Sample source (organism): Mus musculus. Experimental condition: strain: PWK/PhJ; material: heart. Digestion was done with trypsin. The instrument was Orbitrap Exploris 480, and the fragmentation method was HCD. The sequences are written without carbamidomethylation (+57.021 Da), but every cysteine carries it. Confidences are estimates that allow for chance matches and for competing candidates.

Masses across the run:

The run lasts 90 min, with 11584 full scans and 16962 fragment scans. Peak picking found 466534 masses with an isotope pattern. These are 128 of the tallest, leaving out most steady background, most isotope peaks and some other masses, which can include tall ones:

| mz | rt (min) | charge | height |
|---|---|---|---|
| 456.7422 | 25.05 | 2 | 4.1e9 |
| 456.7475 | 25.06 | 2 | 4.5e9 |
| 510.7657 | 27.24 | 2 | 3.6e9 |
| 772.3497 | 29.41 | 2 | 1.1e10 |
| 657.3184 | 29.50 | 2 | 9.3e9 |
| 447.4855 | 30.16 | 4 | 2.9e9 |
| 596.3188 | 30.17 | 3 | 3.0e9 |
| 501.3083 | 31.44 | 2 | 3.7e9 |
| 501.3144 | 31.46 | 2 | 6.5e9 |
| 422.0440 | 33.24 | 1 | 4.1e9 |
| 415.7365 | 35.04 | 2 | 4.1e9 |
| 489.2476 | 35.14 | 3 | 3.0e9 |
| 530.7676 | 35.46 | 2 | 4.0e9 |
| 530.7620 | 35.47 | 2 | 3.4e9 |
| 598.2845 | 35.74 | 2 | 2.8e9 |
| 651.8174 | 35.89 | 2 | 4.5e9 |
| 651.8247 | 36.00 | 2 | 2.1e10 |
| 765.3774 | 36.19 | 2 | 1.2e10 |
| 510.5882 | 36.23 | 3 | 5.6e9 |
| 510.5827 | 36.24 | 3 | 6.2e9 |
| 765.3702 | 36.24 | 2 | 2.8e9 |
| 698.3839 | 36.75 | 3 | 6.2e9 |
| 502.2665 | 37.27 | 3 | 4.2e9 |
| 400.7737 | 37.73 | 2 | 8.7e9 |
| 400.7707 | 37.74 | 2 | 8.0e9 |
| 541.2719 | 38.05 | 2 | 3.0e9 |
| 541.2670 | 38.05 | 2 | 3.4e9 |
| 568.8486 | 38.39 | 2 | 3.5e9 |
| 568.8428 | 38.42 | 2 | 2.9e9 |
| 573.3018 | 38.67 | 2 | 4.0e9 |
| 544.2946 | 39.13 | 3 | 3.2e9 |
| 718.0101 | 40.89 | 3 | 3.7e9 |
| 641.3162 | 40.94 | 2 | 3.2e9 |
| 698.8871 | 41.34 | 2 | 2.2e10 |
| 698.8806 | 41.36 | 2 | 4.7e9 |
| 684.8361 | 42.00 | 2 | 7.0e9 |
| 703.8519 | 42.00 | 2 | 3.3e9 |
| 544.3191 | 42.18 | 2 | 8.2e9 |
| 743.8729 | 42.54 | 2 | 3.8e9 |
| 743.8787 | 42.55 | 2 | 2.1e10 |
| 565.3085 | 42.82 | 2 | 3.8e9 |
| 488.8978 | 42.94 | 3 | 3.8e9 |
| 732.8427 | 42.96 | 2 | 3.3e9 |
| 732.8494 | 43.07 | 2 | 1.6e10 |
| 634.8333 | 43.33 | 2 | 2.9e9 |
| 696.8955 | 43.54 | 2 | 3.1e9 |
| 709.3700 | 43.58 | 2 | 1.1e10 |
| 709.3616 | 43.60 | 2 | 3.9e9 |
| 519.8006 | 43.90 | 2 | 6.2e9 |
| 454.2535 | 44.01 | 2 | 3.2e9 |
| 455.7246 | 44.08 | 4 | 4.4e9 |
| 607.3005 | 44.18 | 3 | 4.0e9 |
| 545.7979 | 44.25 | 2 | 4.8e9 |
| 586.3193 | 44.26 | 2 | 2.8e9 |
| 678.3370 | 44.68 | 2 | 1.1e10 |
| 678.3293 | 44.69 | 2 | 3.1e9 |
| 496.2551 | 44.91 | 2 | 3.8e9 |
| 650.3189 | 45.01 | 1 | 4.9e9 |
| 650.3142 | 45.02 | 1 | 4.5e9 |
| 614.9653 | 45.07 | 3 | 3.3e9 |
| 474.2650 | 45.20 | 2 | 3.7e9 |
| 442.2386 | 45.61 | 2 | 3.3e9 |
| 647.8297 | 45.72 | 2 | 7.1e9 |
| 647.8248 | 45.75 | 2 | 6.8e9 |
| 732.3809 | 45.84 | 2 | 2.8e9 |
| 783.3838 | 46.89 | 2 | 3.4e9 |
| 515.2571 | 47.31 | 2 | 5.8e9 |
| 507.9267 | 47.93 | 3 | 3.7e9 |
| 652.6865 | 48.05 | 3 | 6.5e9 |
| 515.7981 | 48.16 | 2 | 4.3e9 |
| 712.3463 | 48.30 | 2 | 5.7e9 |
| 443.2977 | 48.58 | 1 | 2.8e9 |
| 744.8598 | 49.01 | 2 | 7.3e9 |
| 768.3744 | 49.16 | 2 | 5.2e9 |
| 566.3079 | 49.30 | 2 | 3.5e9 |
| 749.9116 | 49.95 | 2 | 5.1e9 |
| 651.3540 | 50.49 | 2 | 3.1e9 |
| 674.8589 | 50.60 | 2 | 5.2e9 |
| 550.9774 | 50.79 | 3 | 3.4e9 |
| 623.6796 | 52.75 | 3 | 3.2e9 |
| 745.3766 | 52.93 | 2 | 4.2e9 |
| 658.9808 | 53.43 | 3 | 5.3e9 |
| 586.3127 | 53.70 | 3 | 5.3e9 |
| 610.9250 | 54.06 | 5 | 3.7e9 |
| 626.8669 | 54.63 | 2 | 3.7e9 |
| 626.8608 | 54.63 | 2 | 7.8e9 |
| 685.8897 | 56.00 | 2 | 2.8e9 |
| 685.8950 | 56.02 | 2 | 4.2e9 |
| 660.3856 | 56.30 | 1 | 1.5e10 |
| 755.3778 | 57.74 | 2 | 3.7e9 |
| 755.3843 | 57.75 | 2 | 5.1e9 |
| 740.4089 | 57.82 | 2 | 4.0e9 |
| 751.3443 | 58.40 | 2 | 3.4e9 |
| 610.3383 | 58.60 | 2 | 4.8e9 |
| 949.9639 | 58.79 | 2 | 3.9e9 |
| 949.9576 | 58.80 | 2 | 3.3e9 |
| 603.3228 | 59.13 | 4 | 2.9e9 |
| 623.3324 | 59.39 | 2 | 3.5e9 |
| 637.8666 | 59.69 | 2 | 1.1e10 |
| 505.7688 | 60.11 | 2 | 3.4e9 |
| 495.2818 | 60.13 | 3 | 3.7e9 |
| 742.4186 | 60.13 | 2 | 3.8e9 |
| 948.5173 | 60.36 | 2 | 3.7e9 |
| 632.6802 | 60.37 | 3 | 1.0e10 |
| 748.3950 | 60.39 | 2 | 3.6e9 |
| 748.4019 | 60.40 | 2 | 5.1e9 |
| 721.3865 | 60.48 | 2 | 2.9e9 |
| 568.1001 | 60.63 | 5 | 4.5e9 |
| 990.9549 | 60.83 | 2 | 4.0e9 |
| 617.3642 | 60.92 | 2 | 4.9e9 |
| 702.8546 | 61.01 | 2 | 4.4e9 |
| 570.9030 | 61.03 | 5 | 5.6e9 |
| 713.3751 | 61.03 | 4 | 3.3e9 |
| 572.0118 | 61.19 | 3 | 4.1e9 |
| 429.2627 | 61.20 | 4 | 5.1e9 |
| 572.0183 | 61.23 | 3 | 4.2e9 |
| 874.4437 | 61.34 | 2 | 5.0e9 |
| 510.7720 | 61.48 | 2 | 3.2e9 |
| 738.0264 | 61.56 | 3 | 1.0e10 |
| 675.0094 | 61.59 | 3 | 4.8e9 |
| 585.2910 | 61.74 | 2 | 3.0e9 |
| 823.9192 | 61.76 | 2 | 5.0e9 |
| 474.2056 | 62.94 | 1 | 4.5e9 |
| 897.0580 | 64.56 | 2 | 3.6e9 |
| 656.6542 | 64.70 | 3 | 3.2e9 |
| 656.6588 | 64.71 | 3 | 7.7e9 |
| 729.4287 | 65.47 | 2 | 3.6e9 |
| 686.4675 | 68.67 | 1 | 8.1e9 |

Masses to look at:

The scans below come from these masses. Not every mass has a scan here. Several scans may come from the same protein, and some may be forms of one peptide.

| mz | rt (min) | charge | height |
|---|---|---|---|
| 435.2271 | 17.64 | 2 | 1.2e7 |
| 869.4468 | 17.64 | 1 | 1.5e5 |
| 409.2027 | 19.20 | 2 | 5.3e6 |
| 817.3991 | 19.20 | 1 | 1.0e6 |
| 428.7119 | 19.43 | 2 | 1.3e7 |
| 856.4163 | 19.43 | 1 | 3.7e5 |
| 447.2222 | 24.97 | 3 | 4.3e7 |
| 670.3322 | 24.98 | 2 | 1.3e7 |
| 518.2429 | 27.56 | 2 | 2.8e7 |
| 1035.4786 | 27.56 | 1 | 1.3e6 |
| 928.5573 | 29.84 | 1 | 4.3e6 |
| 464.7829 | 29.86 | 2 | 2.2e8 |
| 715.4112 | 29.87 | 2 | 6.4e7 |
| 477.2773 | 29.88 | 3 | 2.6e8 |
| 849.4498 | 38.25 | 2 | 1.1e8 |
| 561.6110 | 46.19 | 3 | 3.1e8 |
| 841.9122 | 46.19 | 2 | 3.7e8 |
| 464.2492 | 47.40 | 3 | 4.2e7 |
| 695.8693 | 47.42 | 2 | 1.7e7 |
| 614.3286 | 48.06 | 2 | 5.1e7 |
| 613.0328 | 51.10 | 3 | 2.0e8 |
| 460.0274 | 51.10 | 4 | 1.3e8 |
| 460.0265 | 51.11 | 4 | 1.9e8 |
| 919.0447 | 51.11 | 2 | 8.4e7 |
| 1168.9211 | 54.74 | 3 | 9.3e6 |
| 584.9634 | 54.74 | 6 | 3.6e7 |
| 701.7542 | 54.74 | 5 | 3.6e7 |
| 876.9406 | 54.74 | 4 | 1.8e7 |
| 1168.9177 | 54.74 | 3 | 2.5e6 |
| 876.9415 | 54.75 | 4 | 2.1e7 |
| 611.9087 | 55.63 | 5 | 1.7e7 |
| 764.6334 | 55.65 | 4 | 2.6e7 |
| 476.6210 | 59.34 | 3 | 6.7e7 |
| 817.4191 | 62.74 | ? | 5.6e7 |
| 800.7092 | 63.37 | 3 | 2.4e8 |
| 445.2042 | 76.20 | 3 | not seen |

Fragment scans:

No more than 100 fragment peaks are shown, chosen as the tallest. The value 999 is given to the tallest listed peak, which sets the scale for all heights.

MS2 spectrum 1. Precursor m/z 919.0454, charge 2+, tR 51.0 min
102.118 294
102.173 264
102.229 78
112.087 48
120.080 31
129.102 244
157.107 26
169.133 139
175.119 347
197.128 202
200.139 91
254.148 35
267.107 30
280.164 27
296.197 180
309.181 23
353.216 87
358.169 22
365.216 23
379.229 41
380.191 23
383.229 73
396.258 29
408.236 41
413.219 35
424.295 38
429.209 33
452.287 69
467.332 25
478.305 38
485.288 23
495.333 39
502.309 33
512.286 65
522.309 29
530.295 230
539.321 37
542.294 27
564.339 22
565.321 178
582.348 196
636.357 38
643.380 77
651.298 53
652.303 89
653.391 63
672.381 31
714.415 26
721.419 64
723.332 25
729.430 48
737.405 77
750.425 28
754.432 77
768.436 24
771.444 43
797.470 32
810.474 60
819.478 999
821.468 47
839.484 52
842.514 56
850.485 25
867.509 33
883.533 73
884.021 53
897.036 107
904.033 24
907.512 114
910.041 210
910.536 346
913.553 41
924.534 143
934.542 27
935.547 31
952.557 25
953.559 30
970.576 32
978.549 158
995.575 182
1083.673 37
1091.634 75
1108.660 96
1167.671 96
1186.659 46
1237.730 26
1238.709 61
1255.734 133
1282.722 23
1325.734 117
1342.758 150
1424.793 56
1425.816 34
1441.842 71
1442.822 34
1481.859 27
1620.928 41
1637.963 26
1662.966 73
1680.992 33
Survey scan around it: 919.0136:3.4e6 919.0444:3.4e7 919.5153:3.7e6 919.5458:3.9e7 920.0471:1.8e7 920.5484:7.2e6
Top candidate: AKPVVSFIAGITAPPGRR (prob. 0.99)
Protein: Succinate--CoA ligase [ADP/GDP-forming] subunit alpha, mitochondrial (Suclg1, Q9WUM5)
Interpreted peaks:
112.087: immonium R-NH3
120.080: immonium F
157.107: y1-H2O+
169.133: int PV-CO
175.119: y1+
197.128: int PV
200.139: b2+
280.164: b3-NH3+
296.197: int PVV
379.229: b4-NH3+
383.229: int PVVS
396.258: b4+
408.236: int PPGR
424.295: int KPVV
467.332: a5+
478.305: b5-NH3+
485.288: y4+
495.333: b5+
530.295: int PVVSF
565.321: y5-NH3+
582.348: y5+
636.357: y6-NH3+
643.380: int PVVSFI
653.391: y6+
721.419: y14++
729.430: b7+
737.405: y7-NH3+
754.432: y7+
810.474: y16-H2O++
819.478: y16++
842.514: b8+
850.485: y8-NH3+
867.509: y8+
883.533: y17++
907.512: y9-NH3+
910.041: prec-H2O++
910.536: prec-NH3++
913.553: b9+
924.534: y9+
952.557: b10-H2O+
953.559: b10-NH3+
970.576: b10+
978.549: y10-NH3+
995.575: y10+
1083.673: b11+
1091.634: y11-NH3+
1108.660: y11+
1167.671: b12-NH3+
1237.730: b13-H2O+
1238.709: b13-NH3+
1255.734: b13+
1325.734: y13-NH3+
1342.758: y13+
1424.793: y14-NH3+
1441.842: y14+
1620.928: y16-NH3+
1637.963: y16+
1662.966: b17+

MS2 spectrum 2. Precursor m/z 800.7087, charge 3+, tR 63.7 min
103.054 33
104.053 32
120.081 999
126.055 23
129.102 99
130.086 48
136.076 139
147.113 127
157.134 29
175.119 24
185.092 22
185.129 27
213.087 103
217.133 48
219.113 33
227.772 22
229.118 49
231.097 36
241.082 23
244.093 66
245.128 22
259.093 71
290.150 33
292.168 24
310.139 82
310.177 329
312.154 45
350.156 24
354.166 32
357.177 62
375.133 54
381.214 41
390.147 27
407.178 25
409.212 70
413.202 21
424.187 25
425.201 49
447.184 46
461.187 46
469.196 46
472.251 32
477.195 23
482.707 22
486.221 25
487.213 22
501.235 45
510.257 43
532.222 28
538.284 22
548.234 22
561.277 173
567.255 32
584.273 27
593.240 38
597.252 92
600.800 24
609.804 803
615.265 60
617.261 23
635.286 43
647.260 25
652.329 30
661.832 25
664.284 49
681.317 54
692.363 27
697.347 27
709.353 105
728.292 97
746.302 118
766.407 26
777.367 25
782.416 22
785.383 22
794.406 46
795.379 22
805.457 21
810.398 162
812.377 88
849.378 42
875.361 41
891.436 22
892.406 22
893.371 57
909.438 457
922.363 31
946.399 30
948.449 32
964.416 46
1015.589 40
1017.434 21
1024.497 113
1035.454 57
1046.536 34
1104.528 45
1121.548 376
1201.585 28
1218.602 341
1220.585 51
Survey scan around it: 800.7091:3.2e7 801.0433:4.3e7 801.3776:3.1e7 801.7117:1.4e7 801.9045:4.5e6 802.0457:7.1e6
Top candidate: EEIDQMFAAFPPDVTGNLDYK (prob. 0.99)
Protein: Myosin regulatory light chain 2, ventricular/cardiac muscle isoform (Myl2, P51667)
Interpreted peaks:
104.053: immonium M
120.081: immonium F
129.102: y1-H2O+
130.086: y1-NH3+
136.076: immonium Y
147.113: y1+
185.092: int PD-CO
213.087: int PD
217.133: int FP-CO
219.113: int FA
229.118: int ID
231.097: a2+
241.082: b2-H2O+
244.093: int DQ
245.128: int FP
259.093: b2+
290.150: int FAA
292.168: y2-H2O+
310.139: int PPD
310.177: y2+
312.154: int PDV
350.156: int MFA
354.166: b3-H2O+
357.177: int IDQ
375.133: int DQM
407.178: int QMF
409.212: int PPDV
413.202: int PDVT
425.201: y3+
469.196: b4-H2O+
486.221: int EIDQ
510.257: int PPDVT
538.284: y4+
561.277: y10++
597.252: b5-H2O+
600.800: y11-H2O++
609.804: y11++
615.265: b5+
652.329: y5+
709.353: y6+
728.292: b6-H2O+
746.302: b6+
810.398: y7+
875.361: b7-H2O+
893.371: b7+
946.399: b8-H2O+
948.449: y17-H2O++
964.416: b8+
1017.434: b9-H2O+
1024.497: y9+
1035.454: b9+
1104.528: y10-NH3+
1121.548: y10+
1201.585: y11-NH3+
1218.602: y11+

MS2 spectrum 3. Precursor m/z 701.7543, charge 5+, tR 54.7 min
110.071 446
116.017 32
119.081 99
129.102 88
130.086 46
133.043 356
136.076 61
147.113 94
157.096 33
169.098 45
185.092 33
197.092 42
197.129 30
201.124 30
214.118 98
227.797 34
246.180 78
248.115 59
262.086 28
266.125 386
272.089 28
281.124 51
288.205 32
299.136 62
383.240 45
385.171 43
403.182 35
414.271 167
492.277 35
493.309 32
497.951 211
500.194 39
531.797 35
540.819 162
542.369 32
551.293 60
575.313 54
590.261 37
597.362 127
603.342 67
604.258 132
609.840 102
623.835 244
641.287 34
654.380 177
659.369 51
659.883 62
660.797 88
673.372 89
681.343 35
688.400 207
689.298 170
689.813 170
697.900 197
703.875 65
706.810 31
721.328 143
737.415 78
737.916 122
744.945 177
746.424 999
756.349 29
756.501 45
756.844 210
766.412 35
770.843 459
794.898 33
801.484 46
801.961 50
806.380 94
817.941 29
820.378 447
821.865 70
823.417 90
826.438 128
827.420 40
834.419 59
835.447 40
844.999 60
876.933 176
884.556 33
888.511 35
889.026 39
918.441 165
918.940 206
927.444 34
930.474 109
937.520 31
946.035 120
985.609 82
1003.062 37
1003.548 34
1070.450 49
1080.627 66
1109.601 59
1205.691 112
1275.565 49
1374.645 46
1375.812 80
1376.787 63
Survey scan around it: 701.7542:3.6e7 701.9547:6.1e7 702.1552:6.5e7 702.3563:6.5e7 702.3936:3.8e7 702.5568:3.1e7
Top candidate: AGHPFMWNEHLGYVLTCPSNLGTGLRGGVHVK (prob. 0.99)
Protein: Creatine kinase M-type (Ckm, P07310)
Interpreted peaks:
110.071: immonium H
129.102: y1-H2O+
130.086: y1-NH3+
133.043: immonium C(cam)
136.076: immonium Y
147.113: y1+
157.096: int GV
185.092: int PS
214.118: int GGV
246.180: y2+
248.115: b3-H2O+
262.086: int TC
266.125: b3+
281.124: int PSN-H2O
299.136: int PSN
383.240: y3+
497.951: y15+++
540.819: y11++
551.293: y16+++
597.362: y12++
604.258: b10++
641.287: b6+
654.380: y13++
660.797: b11++
697.900: y14++
737.415: y15-H2O++
737.916: y15-NH3++
746.424: y15++
770.843: b13++
820.378: b14++
826.438: y16++
918.441: b25+++
927.444: b16++
1070.450: b9+
1080.627: y11+
1376.787: y14-H2O+

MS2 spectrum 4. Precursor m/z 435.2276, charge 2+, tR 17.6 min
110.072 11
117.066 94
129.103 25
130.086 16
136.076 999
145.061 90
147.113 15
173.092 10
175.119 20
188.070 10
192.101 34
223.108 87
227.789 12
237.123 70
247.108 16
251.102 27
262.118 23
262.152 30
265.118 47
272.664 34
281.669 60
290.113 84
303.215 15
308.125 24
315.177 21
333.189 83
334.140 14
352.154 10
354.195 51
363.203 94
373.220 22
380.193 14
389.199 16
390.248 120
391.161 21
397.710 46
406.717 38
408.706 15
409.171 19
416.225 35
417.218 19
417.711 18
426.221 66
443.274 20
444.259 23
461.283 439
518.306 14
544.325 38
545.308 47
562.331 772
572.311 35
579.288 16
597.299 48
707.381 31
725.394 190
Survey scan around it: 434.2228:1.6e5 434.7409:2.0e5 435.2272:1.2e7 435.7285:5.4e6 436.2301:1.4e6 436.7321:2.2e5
Top candidate: GSYTASRK (prob. 0.99)
Protein: Succinate--CoA ligase [ADP/GDP-forming] subunit alpha, mitochondrial (Suclg1, Q9WUM5)
Interpreted peaks:
117.066: a2+
129.103: y1-H2O+
130.086: y1-NH3+
136.076: immonium Y
145.061: b2+
147.113: y1+
173.092: int TA
223.108: int SY-CO
237.123: int YT-CO
247.108: int YT-H2O
251.102: int SY
265.118: int YT
272.664: y5-H2O++
281.669: y5++
290.113: b3-H2O+
303.215: y2+
308.125: b3+
315.177: int ASR
334.140: int SYT-H2O
352.154: int SYT
354.195: y6-H2O++
363.203: y6++
373.220: y3-NH3+
390.248: y3+
391.161: b4-H2O+
397.710: y7-H2O++
406.717: y7++
409.171: b4+
416.225: int TASR
426.221: prec-H2O++
443.274: y4-H2O+
444.259: y4-NH3+
461.283: y4+
544.325: y5-H2O+
545.308: y5-NH3+
562.331: y5+
707.381: y6-H2O+
725.394: y6+

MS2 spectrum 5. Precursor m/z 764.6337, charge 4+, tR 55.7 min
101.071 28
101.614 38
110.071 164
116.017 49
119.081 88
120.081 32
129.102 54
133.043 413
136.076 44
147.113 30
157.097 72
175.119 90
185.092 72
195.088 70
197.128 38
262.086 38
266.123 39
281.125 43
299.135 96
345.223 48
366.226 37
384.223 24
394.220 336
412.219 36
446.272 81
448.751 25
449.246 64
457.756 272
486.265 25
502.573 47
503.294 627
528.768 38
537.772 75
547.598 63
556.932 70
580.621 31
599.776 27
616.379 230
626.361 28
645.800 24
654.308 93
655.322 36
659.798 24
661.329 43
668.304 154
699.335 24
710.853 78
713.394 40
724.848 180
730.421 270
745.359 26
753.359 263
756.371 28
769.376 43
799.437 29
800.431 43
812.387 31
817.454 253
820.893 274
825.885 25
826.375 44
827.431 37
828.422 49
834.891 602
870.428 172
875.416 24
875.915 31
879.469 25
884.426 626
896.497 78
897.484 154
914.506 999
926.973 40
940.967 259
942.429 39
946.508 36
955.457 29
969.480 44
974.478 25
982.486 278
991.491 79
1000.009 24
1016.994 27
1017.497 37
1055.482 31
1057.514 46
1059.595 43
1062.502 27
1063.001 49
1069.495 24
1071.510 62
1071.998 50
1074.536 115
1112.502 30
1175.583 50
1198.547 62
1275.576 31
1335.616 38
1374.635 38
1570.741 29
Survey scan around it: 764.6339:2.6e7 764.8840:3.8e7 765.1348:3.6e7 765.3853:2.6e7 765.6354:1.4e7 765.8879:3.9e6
Top candidate: KAGHPFMWNEHLGYVLTCPSNLGTGLR (prob. 0.99)
Protein: Creatine kinase M-type (Ckm, P07310)
Interpreted peaks:
110.071: immonium H
120.081: b3-H2O++
133.043: immonium C(cam)
136.076: immonium Y
157.097: int PS-CO
175.119: y1+
185.092: int PS
195.088: int GH
262.086: int TC
266.123: int AGH
281.125: int PSN-H2O
299.135: int PSN
345.223: y3+
366.226: a4+
394.220: b4+
412.219: int PSNL
446.272: y4+
448.751: y9-H2O++
449.246: y9-NH3++
457.756: y9++
486.265: y5-NH3+
502.573: b13+++
503.294: y5+
528.768: y10-H2O++
537.772: y10++
556.932: b14+++
599.776: b10++
616.379: y6+
659.798: b11-NH3++
661.329: b17+++
668.304: b11++
713.394: y7-NH3+
724.848: b12++
730.421: y7+
753.359: b13++
769.376: b7+
799.437: y8-H2O+
800.431: y8-NH3+
817.454: y8+
825.885: b14-H2O++
826.375: b14-NH3++
834.891: b14++
875.416: b15-H2O++
875.915: b15-NH3++
884.426: b15++
896.497: y9-H2O+
897.484: y9-NH3+
914.506: y9+
940.967: b16++
955.457: b8+
982.486: b17-H2O++
991.491: b17++
1057.514: y10-NH3+
1062.502: b18-H2O++
1063.001: b18-NH3++
1069.495: b9+
1071.510: b18++
1074.536: y10+
1175.583: y11+
1198.547: b10+
1335.616: b11+

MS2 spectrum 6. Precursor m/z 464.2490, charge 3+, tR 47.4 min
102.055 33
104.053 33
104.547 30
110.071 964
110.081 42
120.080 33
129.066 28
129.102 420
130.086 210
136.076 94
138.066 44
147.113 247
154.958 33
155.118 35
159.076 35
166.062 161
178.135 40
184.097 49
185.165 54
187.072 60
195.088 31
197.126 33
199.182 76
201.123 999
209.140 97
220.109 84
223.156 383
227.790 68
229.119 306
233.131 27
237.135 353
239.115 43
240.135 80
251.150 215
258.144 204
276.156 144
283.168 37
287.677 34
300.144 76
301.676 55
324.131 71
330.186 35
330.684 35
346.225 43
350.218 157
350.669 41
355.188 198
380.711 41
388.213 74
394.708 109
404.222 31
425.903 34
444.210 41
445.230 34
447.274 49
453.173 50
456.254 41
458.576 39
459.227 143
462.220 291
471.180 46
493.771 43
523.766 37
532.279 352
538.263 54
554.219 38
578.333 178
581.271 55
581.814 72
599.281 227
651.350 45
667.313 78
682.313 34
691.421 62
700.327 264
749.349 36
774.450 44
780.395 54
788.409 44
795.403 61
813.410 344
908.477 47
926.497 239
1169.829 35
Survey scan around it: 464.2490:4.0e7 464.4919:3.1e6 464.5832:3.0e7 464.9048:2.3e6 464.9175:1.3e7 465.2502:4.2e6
Top candidate: N[Deamidated]LVHIITHGEEK (prob. 0.98)
Protein: Myosin regulatory light chain 2, ventricular/cardiac muscle isoform (Myl2, P51667)
Interpreted peaks:
102.055: immonium E
110.071: immonium H
129.102: y1-H2O+
130.086: y1-NH3+
147.113: y1+
159.076: int GE-CO
187.072: int GE
195.088: int HG
201.123: a2+
209.140: int VH-CO
223.156: int HI-CO
229.119: b2+
237.135: int VH
239.115: int TH
251.150: int HI
258.144: y2-H2O+
276.156: y2+
300.144: y5++
324.131: int HGE
350.218: int LVH
350.669: y6++
355.188: y9+++
388.213: y10+++
444.210: y4-H2O+
453.173: int HGEE
456.254: b8-H2O++
458.576: prec-NH3+++
462.220: y4+
493.771: b9++
523.766: y9-NH3++
532.279: y9++
578.333: b5+
581.271: y5-H2O+
581.814: y10++
599.281: y5+
682.313: y6-H2O+
691.421: b6+
700.327: y6+
774.450: b7-H2O+
795.403: y7-H2O+
813.410: y7+
908.477: y8-H2O+
926.497: y8+

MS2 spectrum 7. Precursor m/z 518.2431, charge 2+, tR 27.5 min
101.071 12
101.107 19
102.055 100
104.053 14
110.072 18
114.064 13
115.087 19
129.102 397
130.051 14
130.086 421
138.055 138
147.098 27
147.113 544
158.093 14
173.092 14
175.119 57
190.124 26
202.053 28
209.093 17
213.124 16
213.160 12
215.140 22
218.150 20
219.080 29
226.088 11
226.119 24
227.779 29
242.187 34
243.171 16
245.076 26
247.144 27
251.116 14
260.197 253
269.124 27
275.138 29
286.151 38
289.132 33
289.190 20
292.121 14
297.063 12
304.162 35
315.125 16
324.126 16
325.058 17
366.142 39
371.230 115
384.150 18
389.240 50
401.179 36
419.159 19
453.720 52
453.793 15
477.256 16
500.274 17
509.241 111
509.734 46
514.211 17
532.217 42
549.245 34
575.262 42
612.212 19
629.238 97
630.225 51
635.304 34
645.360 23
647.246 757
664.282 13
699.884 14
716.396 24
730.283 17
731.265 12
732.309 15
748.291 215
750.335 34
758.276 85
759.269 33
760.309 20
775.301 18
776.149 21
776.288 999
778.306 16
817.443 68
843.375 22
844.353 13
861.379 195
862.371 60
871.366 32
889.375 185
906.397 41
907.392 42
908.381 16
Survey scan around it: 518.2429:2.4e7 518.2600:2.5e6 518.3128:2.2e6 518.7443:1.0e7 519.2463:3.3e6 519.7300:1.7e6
Top candidate: ERDMDELK (prob. 0.99)
Protein: Sodium/potassium-transporting ATPase subunit alpha-1 (Atp1a1, Q8VDN2)
Interpreted peaks:
101.107: immonium K
102.055: a1+
104.053: immonium M
129.102: y1-H2O+
130.086: y1-NH3+
147.113: y1+
242.187: y2-H2O+
243.171: y2-NH3+
245.076: int DE
260.197: y2+
269.124: b2-NH3+
286.151: b2+
315.125: b5-H2O++
324.126: b5++
371.230: y3-H2O+
384.150: b3-NH3+
389.240: y3+
401.179: b3+
453.720: y7++
509.241: prec-H2O++
509.734: prec-NH3++
514.211: b4-H2O+
532.217: b4+
629.238: b5-H2O+
630.225: b5-NH3+
635.304: y5+
647.246: b5+
748.291: a6+
750.335: y6+
758.276: b6-H2O+
759.269: b6-NH3+
776.288: b6+
861.379: a7+
871.366: b7-H2O+
889.375: b7+

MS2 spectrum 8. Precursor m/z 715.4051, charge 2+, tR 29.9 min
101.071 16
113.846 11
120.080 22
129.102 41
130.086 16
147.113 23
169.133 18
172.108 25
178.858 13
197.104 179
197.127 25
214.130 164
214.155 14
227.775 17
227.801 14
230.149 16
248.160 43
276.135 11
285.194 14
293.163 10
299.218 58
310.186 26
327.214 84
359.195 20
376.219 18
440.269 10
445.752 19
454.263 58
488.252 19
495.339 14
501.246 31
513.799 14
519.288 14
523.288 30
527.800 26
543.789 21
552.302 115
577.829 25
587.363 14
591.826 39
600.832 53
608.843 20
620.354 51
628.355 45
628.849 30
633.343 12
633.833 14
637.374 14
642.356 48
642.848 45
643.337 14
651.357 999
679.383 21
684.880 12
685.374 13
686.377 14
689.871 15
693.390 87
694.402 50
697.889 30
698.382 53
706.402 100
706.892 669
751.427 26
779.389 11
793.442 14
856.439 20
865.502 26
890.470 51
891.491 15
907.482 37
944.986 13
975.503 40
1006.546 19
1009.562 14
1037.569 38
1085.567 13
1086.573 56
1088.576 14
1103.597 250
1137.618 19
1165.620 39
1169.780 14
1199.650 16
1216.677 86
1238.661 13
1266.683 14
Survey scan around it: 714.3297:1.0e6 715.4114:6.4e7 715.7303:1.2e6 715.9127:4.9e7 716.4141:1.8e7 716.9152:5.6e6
Top candidate: GRIPVNNRFQTK (prob. 0.99)
Protein: Dihydrolipoyl dehydrogenase, mitochondrial (Dld, O08749)
Interpreted peaks:
101.071: immonium Q
120.080: immonium F
129.102: y1-H2O+
130.086: y1-NH3+
147.113: y1+
169.133: int PV-CO
197.104: b2-NH3+
197.127: int PV
214.130: b2+
230.149: y2-H2O+
248.160: y2+
276.135: int FQ
299.218: a3+
310.186: b3-NH3+
327.214: b3+
359.195: y3-NH3+
376.219: y3+
445.752: b8-NH3++
454.263: b8++
519.288: b9-NH3++
523.288: y4+
527.800: b9++
543.789: y9-NH3++
552.302: y9++
591.826: b10++
608.843: y10++
620.354: b6-NH3+
633.343: b11-H2O++
633.833: b11-NH3++
637.374: b6+
642.356: b11++
679.383: y5+
706.402: prec-H2O++
706.892: prec-NH3++
751.427: b7+
793.442: y6+
907.482: y7+
1006.546: y8+
1037.569: b9-NH3+
1086.573: y9-NH3+
1103.597: y9+
1165.620: b10-NH3+
1199.650: y10-NH3+
1216.677: y10+
1266.683: b11-NH3+

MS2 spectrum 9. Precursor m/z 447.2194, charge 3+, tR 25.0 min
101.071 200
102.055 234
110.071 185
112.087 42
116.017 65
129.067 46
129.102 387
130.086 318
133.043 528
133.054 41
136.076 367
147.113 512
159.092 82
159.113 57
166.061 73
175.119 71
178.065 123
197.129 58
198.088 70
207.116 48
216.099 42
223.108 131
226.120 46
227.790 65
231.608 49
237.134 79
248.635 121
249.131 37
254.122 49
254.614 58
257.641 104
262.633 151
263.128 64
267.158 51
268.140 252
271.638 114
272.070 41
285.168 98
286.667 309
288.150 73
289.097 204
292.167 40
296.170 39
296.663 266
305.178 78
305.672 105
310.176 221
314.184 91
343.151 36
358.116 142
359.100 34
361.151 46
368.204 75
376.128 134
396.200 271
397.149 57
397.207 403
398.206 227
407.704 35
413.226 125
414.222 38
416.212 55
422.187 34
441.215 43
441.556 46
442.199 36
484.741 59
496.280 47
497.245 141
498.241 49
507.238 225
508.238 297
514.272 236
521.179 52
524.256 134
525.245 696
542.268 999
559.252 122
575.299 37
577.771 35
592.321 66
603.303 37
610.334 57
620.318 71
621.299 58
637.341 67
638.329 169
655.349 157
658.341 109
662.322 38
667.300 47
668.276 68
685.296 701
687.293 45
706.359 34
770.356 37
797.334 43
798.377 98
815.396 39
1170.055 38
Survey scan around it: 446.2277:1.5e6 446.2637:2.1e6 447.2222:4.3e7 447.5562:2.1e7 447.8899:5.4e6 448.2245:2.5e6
Top candidate: QRQEICQSYK (prob. 0.99)
Protein: a variant or close relative of Annexin A6 (Anxa6, P14824)
Interpreted peaks:
101.071: a1+
102.055: immonium E
112.087: immonium R-NH3
129.102: y1-H2O+
130.086: y1-NH3+
133.043: immonium C(cam)
136.076: immonium Y
147.113: y1+
198.088: int QS-H2O
207.116: b3++
216.099: int QS
262.633: b4-H2O++
267.158: b2-H2O+
268.140: b2-NH3+
271.638: b4++
285.168: b2+
289.097: int CQ
292.167: y2-H2O+
310.176: y2+
343.151: y5++
358.116: int CQS-H2O
376.128: int CQS
396.200: b3-NH3+
397.207: y3+
413.226: b3+
441.215: prec-H2O+++
508.238: y4-NH3+
514.272: a4+
524.256: b4-H2O+
525.245: b4-NH3+
542.268: b4+
637.341: b5-H2O+
638.329: b5-NH3+
655.349: b5+
668.276: y5-NH3+
685.296: y5+
798.377: y6+

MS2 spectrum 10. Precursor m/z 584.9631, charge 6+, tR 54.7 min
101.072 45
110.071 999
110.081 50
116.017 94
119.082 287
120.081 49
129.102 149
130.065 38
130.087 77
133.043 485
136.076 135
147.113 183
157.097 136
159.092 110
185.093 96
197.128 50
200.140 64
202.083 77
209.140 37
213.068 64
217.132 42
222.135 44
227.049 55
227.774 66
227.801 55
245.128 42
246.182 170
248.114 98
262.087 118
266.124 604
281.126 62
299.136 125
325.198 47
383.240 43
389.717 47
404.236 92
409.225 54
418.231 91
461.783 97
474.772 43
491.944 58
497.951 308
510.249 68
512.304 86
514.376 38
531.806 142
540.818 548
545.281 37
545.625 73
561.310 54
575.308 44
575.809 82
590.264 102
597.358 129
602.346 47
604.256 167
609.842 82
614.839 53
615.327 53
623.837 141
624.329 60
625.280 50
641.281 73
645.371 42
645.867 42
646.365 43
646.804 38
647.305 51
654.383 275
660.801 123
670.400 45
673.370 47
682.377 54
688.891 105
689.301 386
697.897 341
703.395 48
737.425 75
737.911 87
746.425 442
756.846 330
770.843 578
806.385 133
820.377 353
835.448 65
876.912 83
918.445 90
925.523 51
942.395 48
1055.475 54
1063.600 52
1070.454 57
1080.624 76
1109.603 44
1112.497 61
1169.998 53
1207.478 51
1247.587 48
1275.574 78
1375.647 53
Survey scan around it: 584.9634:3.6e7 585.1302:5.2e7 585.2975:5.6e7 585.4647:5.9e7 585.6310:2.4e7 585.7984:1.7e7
The same neutral mass as scan 3, at another charge and at about the same time. Recurring here: that scan's y3+, y11+, y11++, y12++, y13++, y14++, y15++ and y15+++.
Top candidate: AGHPFMWNEHLGYVLTCPSNLGTGLRGGVHVK (prob. 0.99)
Protein: Creatine kinase M-type (Ckm, P07310)
Interpreted peaks:
101.072: a2+
110.071: immonium H
120.081: immonium F
129.102: y1-H2O+
130.087: y1-NH3+
133.043: immonium C(cam)
136.076: immonium Y
147.113: y1+
157.097: int GV
159.092: immonium W
185.093: int PS
202.083: int SN
217.132: int PF-CO
245.128: int PF
246.182: y2+
248.114: b3-H2O+
262.087: int TC
266.124: b3+
281.126: int PSN-H2O
299.136: int PSN
383.240: y3+
461.783: y9++
497.951: y15+++
510.249: b5+
512.304: y10++
531.806: y11-H2O++
540.818: y11++
597.358: y12++
604.256: b10++
641.281: b6+
645.371: y13-H2O++
645.867: y13-NH3++
646.365: y13-NH3++ 13C
654.383: y13++
660.801: b11++
688.891: y14-H2O++
689.301: b12++
697.897: y14++
737.425: y15-H2O++
737.911: y15-NH3++
746.425: y15++
770.843: b13++
820.377: b14++
876.912: b15++
918.445: b25+++
1063.600: y11-NH3+
1070.454: b9+
1080.624: y11+

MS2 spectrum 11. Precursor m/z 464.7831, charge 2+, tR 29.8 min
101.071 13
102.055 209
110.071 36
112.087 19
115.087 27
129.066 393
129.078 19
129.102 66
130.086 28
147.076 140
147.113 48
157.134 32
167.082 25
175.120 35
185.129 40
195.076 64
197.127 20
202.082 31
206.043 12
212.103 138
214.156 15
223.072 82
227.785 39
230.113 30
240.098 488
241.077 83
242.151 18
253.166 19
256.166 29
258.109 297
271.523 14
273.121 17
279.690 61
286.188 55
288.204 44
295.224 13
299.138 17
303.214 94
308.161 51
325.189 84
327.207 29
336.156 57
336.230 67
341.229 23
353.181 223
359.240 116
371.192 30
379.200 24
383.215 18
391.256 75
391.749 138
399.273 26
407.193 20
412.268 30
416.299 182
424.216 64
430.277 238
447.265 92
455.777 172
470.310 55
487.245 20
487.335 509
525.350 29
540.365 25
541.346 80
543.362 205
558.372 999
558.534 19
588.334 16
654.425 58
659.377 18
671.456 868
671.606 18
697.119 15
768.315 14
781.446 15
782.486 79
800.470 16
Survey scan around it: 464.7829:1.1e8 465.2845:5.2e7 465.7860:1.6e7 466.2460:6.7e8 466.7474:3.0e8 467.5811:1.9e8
Top candidate: EQLAALRK (prob. 0.99)
Protein: ATPase inhibitor, mitochondrial (Atp5if1, O35143)
Interpreted peaks:
101.071: immonium Q
102.055: a1+
112.087: immonium R-NH3
129.102: y1-H2O+
130.086: y1-NH3+
147.113: y1+
157.134: int LA-CO
185.129: int LA
214.156: int QL-CO
230.113: a2+
240.098: b2-H2O+
242.151: int QL
256.166: int LAA
258.109: b2+
279.690: y5++
286.188: y2-NH3+
303.214: y2+
336.230: y6++
341.229: int ALR
353.181: b3-H2O+
371.192: b3+
383.215: b7-NH3++
391.749: y7-NH3++
399.273: y3-NH3+
412.268: int AALR
416.299: y3+
424.216: b4-H2O+
455.777: prec-H2O++
470.310: y4-NH3+
487.335: y4+
541.346: y5-NH3+
558.372: y5+
654.425: y6-NH3+
671.456: y6+
782.486: y7-NH3+

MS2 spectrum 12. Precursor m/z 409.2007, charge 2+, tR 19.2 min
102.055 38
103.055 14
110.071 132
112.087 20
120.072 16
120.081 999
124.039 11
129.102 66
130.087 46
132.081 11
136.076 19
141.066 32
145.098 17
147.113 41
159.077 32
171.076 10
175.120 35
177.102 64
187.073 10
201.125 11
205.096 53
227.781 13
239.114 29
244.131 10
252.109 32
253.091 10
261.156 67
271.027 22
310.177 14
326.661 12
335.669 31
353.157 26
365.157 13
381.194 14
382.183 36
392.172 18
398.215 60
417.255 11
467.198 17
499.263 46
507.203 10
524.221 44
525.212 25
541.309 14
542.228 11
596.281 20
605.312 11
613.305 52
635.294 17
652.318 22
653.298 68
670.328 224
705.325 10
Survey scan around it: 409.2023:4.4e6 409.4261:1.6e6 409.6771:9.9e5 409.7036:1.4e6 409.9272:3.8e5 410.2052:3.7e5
Top candidate: FGNTHNK (prob. 0.99)
Protein: Creatine kinase M-type (Ckm, P07310)
Interpreted peaks:
110.071: immonium H
120.081: immonium F
129.102: y1-H2O+
130.087: y1-NH3+
147.113: y1+
177.102: a2+
205.096: b2+
239.114: int TH
244.131: y2-NH3+
252.109: int HN
261.156: y2+
326.661: y6-H2O++
335.669: y6++
353.157: int NTH
398.215: y3+
467.198: int NTHN
499.263: y4+
596.281: y5-NH3+
613.305: y5+
652.318: y6-H2O+
653.298: y6-NH3+
670.328: y6+

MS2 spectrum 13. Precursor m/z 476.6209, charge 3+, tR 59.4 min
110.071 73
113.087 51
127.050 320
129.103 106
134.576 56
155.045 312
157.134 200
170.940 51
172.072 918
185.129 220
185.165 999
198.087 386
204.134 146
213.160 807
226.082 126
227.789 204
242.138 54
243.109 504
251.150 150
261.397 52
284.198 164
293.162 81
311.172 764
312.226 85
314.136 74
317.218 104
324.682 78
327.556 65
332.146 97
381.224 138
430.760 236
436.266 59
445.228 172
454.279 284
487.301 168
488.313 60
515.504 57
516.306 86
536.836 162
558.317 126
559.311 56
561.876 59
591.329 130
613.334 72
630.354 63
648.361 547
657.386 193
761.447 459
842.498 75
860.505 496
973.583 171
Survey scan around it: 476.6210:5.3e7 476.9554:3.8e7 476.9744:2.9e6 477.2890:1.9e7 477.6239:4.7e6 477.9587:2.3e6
Top candidate: no reliable match

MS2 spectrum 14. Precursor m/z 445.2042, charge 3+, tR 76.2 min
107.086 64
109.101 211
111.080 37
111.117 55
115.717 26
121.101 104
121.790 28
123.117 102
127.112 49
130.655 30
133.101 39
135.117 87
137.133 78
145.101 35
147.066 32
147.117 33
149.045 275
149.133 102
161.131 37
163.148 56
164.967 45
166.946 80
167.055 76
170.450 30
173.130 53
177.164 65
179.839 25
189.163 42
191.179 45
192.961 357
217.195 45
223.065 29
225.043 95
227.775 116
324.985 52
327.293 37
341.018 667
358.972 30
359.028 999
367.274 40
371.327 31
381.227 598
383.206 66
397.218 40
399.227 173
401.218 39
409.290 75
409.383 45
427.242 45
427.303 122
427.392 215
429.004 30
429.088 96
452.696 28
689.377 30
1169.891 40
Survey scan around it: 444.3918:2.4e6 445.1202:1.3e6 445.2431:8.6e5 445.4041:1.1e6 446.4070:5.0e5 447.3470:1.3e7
Top candidate: no reliable match

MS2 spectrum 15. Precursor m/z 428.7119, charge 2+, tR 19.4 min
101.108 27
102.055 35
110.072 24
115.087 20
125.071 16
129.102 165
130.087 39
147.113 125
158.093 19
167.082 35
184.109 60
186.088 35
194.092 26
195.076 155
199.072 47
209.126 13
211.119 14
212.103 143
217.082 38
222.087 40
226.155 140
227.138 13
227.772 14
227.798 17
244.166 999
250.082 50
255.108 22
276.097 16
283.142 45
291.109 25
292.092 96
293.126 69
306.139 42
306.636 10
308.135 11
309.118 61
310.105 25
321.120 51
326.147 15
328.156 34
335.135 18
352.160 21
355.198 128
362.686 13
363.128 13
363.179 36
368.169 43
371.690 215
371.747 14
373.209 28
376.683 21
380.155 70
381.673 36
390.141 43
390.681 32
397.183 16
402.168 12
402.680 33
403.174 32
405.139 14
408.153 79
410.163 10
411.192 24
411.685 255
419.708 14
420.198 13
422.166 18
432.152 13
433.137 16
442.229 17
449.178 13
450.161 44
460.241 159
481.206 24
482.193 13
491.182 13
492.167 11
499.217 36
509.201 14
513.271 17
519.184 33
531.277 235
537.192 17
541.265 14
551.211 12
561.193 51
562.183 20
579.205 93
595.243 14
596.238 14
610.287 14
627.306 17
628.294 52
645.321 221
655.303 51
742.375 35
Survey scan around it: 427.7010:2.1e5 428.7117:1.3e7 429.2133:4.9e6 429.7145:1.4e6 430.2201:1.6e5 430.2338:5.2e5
Top candidate: NPNASEPK (prob. 0.99)
Protein: Sodium/potassium-transporting ATPase subunit alpha-1 (Atp1a1, Q8VDN2)
Interpreted peaks:
101.108: immonium K
102.055: immonium E
129.102: y1-H2O+
130.087: y1-NH3+
147.113: y1+
158.093: int NA-CO
184.109: a2+
186.088: int NA
194.092: b2-H2O+
195.076: b2-NH3+
199.072: int SE-H2O
212.103: b2+
217.082: int SE
226.155: y2-H2O+
227.138: y2-NH3+
244.166: y2+
283.142: int PNA
308.135: b3-H2O+
309.118: b3-NH3+
326.147: b3+
355.198: y3-H2O+
362.686: y7-H2O++
363.179: y7-NH3++
371.690: y7++
373.209: y3+
380.155: b4-NH3+
397.183: b4+
419.708: prec-H2O++
420.198: prec-NH3++
442.229: y4-H2O+
460.241: y4+
499.217: int PNASE
513.271: y5-H2O+
531.277: y5+
595.243: b6-H2O+
627.306: y6-H2O+
628.294: y6-NH3+
645.321: y6+
742.375: y7+

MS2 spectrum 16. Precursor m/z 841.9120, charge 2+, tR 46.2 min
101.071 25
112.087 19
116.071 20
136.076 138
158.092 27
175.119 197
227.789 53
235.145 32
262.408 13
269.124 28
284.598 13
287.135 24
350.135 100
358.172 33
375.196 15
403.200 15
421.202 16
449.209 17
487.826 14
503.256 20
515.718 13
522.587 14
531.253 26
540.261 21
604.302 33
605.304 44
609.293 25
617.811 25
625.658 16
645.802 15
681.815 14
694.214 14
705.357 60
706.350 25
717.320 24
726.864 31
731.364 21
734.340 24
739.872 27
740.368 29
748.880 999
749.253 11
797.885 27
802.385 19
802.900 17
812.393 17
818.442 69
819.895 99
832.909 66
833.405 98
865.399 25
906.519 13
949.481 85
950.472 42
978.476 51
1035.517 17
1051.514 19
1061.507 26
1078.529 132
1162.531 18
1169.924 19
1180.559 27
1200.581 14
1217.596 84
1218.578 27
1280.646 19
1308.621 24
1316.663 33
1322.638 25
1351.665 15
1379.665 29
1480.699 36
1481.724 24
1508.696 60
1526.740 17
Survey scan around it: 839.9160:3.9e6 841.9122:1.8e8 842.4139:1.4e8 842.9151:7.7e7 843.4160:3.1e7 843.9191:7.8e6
Top candidate: ADYVREMLTTQAER (prob. 0.99)
Protein: Myosin regulatory light chain 2, ventricular/cardiac muscle isoform (Myl2, P51667)
Interpreted peaks:
101.071: immonium Q
112.087: immonium R-NH3
136.076: immonium Y
158.092: y1-NH3+
175.119: y1+
287.135: y2-NH3+
350.135: b3+
358.172: y3-NH3+
375.196: y3+
449.209: b4+
503.256: y4+
531.253: b9-H2O++
540.261: b9++
604.302: y5+
605.304: b5+
609.293: y10-NH3++
617.811: y10++
645.802: b11-H2O++
681.815: b12-NH3++
705.357: y6+
706.350: a6+
717.320: b6-NH3+
734.340: b6+
739.872: y12-H2O++
740.368: y12-NH3++
748.880: y12++
797.885: y13-NH3++
818.442: y7+
832.909: prec-H2O++
833.405: prec-NH3++
865.399: b7+
949.481: y8+
950.472: a8+
978.476: b8+
1061.507: b9-H2O+
1078.529: y9+
1180.559: b10+
1217.596: y10-NH3+
1308.621: b11+
1316.663: y11-NH3+
1351.665: a12+
1379.665: b12+
1508.696: b13+

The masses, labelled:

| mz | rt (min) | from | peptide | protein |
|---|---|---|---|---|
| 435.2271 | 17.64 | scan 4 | GSYTASRK | Suclg1 |
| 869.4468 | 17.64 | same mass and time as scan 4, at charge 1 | GSYTASRK | Suclg1 |
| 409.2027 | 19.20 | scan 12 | FGNTHNK | Ckm |
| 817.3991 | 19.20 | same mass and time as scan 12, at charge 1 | FGNTHNK | Ckm |
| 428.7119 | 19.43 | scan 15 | NPNASEPK | Atp1a1 |
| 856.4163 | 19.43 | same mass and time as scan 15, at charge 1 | NPNASEPK | Atp1a1 |
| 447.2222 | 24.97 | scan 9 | QRQEICQSYK | a variant or close relative of Anxa6 |
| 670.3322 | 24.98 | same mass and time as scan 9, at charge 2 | QRQEICQSYK | a variant or close relative of Anxa6 |
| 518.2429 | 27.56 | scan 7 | ERDMDELK | Atp1a1 |
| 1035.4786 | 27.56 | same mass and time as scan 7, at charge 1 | ERDMDELK | Atp1a1 |
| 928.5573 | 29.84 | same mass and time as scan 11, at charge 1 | EQLAALRK | Atp5if1 |
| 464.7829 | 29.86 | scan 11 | EQLAALRK | Atp5if1 |
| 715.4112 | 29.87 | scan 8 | GRIPVNNRFQTK | Dld |
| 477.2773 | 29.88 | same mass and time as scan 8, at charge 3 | GRIPVNNRFQTK | Dld |
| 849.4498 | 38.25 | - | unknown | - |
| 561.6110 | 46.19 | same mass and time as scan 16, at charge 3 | ADYVREMLTTQAER | Myl2 |
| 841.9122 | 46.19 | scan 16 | ADYVREMLTTQAER | Myl2 |
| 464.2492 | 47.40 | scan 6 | N[Deamidated]LVHIITHGEEK | Myl2 |
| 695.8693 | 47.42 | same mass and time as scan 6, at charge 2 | N[Deamidated]LVHIITHGEEK | Myl2 |
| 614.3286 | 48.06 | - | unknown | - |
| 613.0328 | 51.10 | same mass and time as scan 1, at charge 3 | AKPVVSFIAGITAPPGRR | Suclg1 |
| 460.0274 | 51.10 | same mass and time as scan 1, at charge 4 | AKPVVSFIAGITAPPGRR | Suclg1 |
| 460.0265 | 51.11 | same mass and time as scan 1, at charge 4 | AKPVVSFIAGITAPPGRR | Suclg1 |
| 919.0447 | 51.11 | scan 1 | AKPVVSFIAGITAPPGRR | Suclg1 |
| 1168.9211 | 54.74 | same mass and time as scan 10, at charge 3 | AGHPFMWNEHLGYVLTCPSNLGTGLRGGVHVK | Ckm |
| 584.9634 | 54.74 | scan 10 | AGHPFMWNEHLGYVLTCPSNLGTGLRGGVHVK | Ckm |
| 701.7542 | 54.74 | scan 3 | AGHPFMWNEHLGYVLTCPSNLGTGLRGGVHVK | Ckm |
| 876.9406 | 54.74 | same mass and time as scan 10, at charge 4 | AGHPFMWNEHLGYVLTCPSNLGTGLRGGVHVK | Ckm |
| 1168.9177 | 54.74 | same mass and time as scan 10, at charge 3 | AGHPFMWNEHLGYVLTCPSNLGTGLRGGVHVK | Ckm |
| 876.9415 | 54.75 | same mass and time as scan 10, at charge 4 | AGHPFMWNEHLGYVLTCPSNLGTGLRGGVHVK | Ckm |
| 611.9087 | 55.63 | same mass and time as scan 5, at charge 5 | KAGHPFMWNEHLGYVLTCPSNLGTGLR | Ckm |
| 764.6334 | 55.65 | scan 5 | KAGHPFMWNEHLGYVLTCPSNLGTGLR | Ckm |
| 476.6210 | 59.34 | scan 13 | unknown | - |
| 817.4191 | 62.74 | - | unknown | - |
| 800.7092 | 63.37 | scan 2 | EEIDQMFAAFPPDVTGNLDYK | Myl2 |
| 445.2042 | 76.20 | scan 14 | unknown | - |

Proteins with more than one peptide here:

- Scans 1 and 4: 2 peptides of Succinate--CoA ligase [ADP/GDP-forming] subunit alpha, mitochondrial (Suclg1, Q9WUM5). These scans cover residues 41-48 and 279-296 of its 346 residues.
- Scans 2, 6 and 16: 3 peptides of Myosin regulatory light chain 2, ventricular/cardiac muscle isoform (Myl2, P51667). These scans cover residues 116-129 and 133-165 of its 166 residues.
- Scans 3, 5, 10 and 12: 3 peptides of Creatine kinase M-type (Ckm, P07310). These scans cover residues 3-9 and 266-298 of its 381 residues.
- Scans 7 and 15: 2 peptides of Sodium/potassium-transporting ATPase subunit alpha-1 (Atp1a1, Q8VDN2). These scans cover residues 29-36 and 495-502 of its 1023 residues.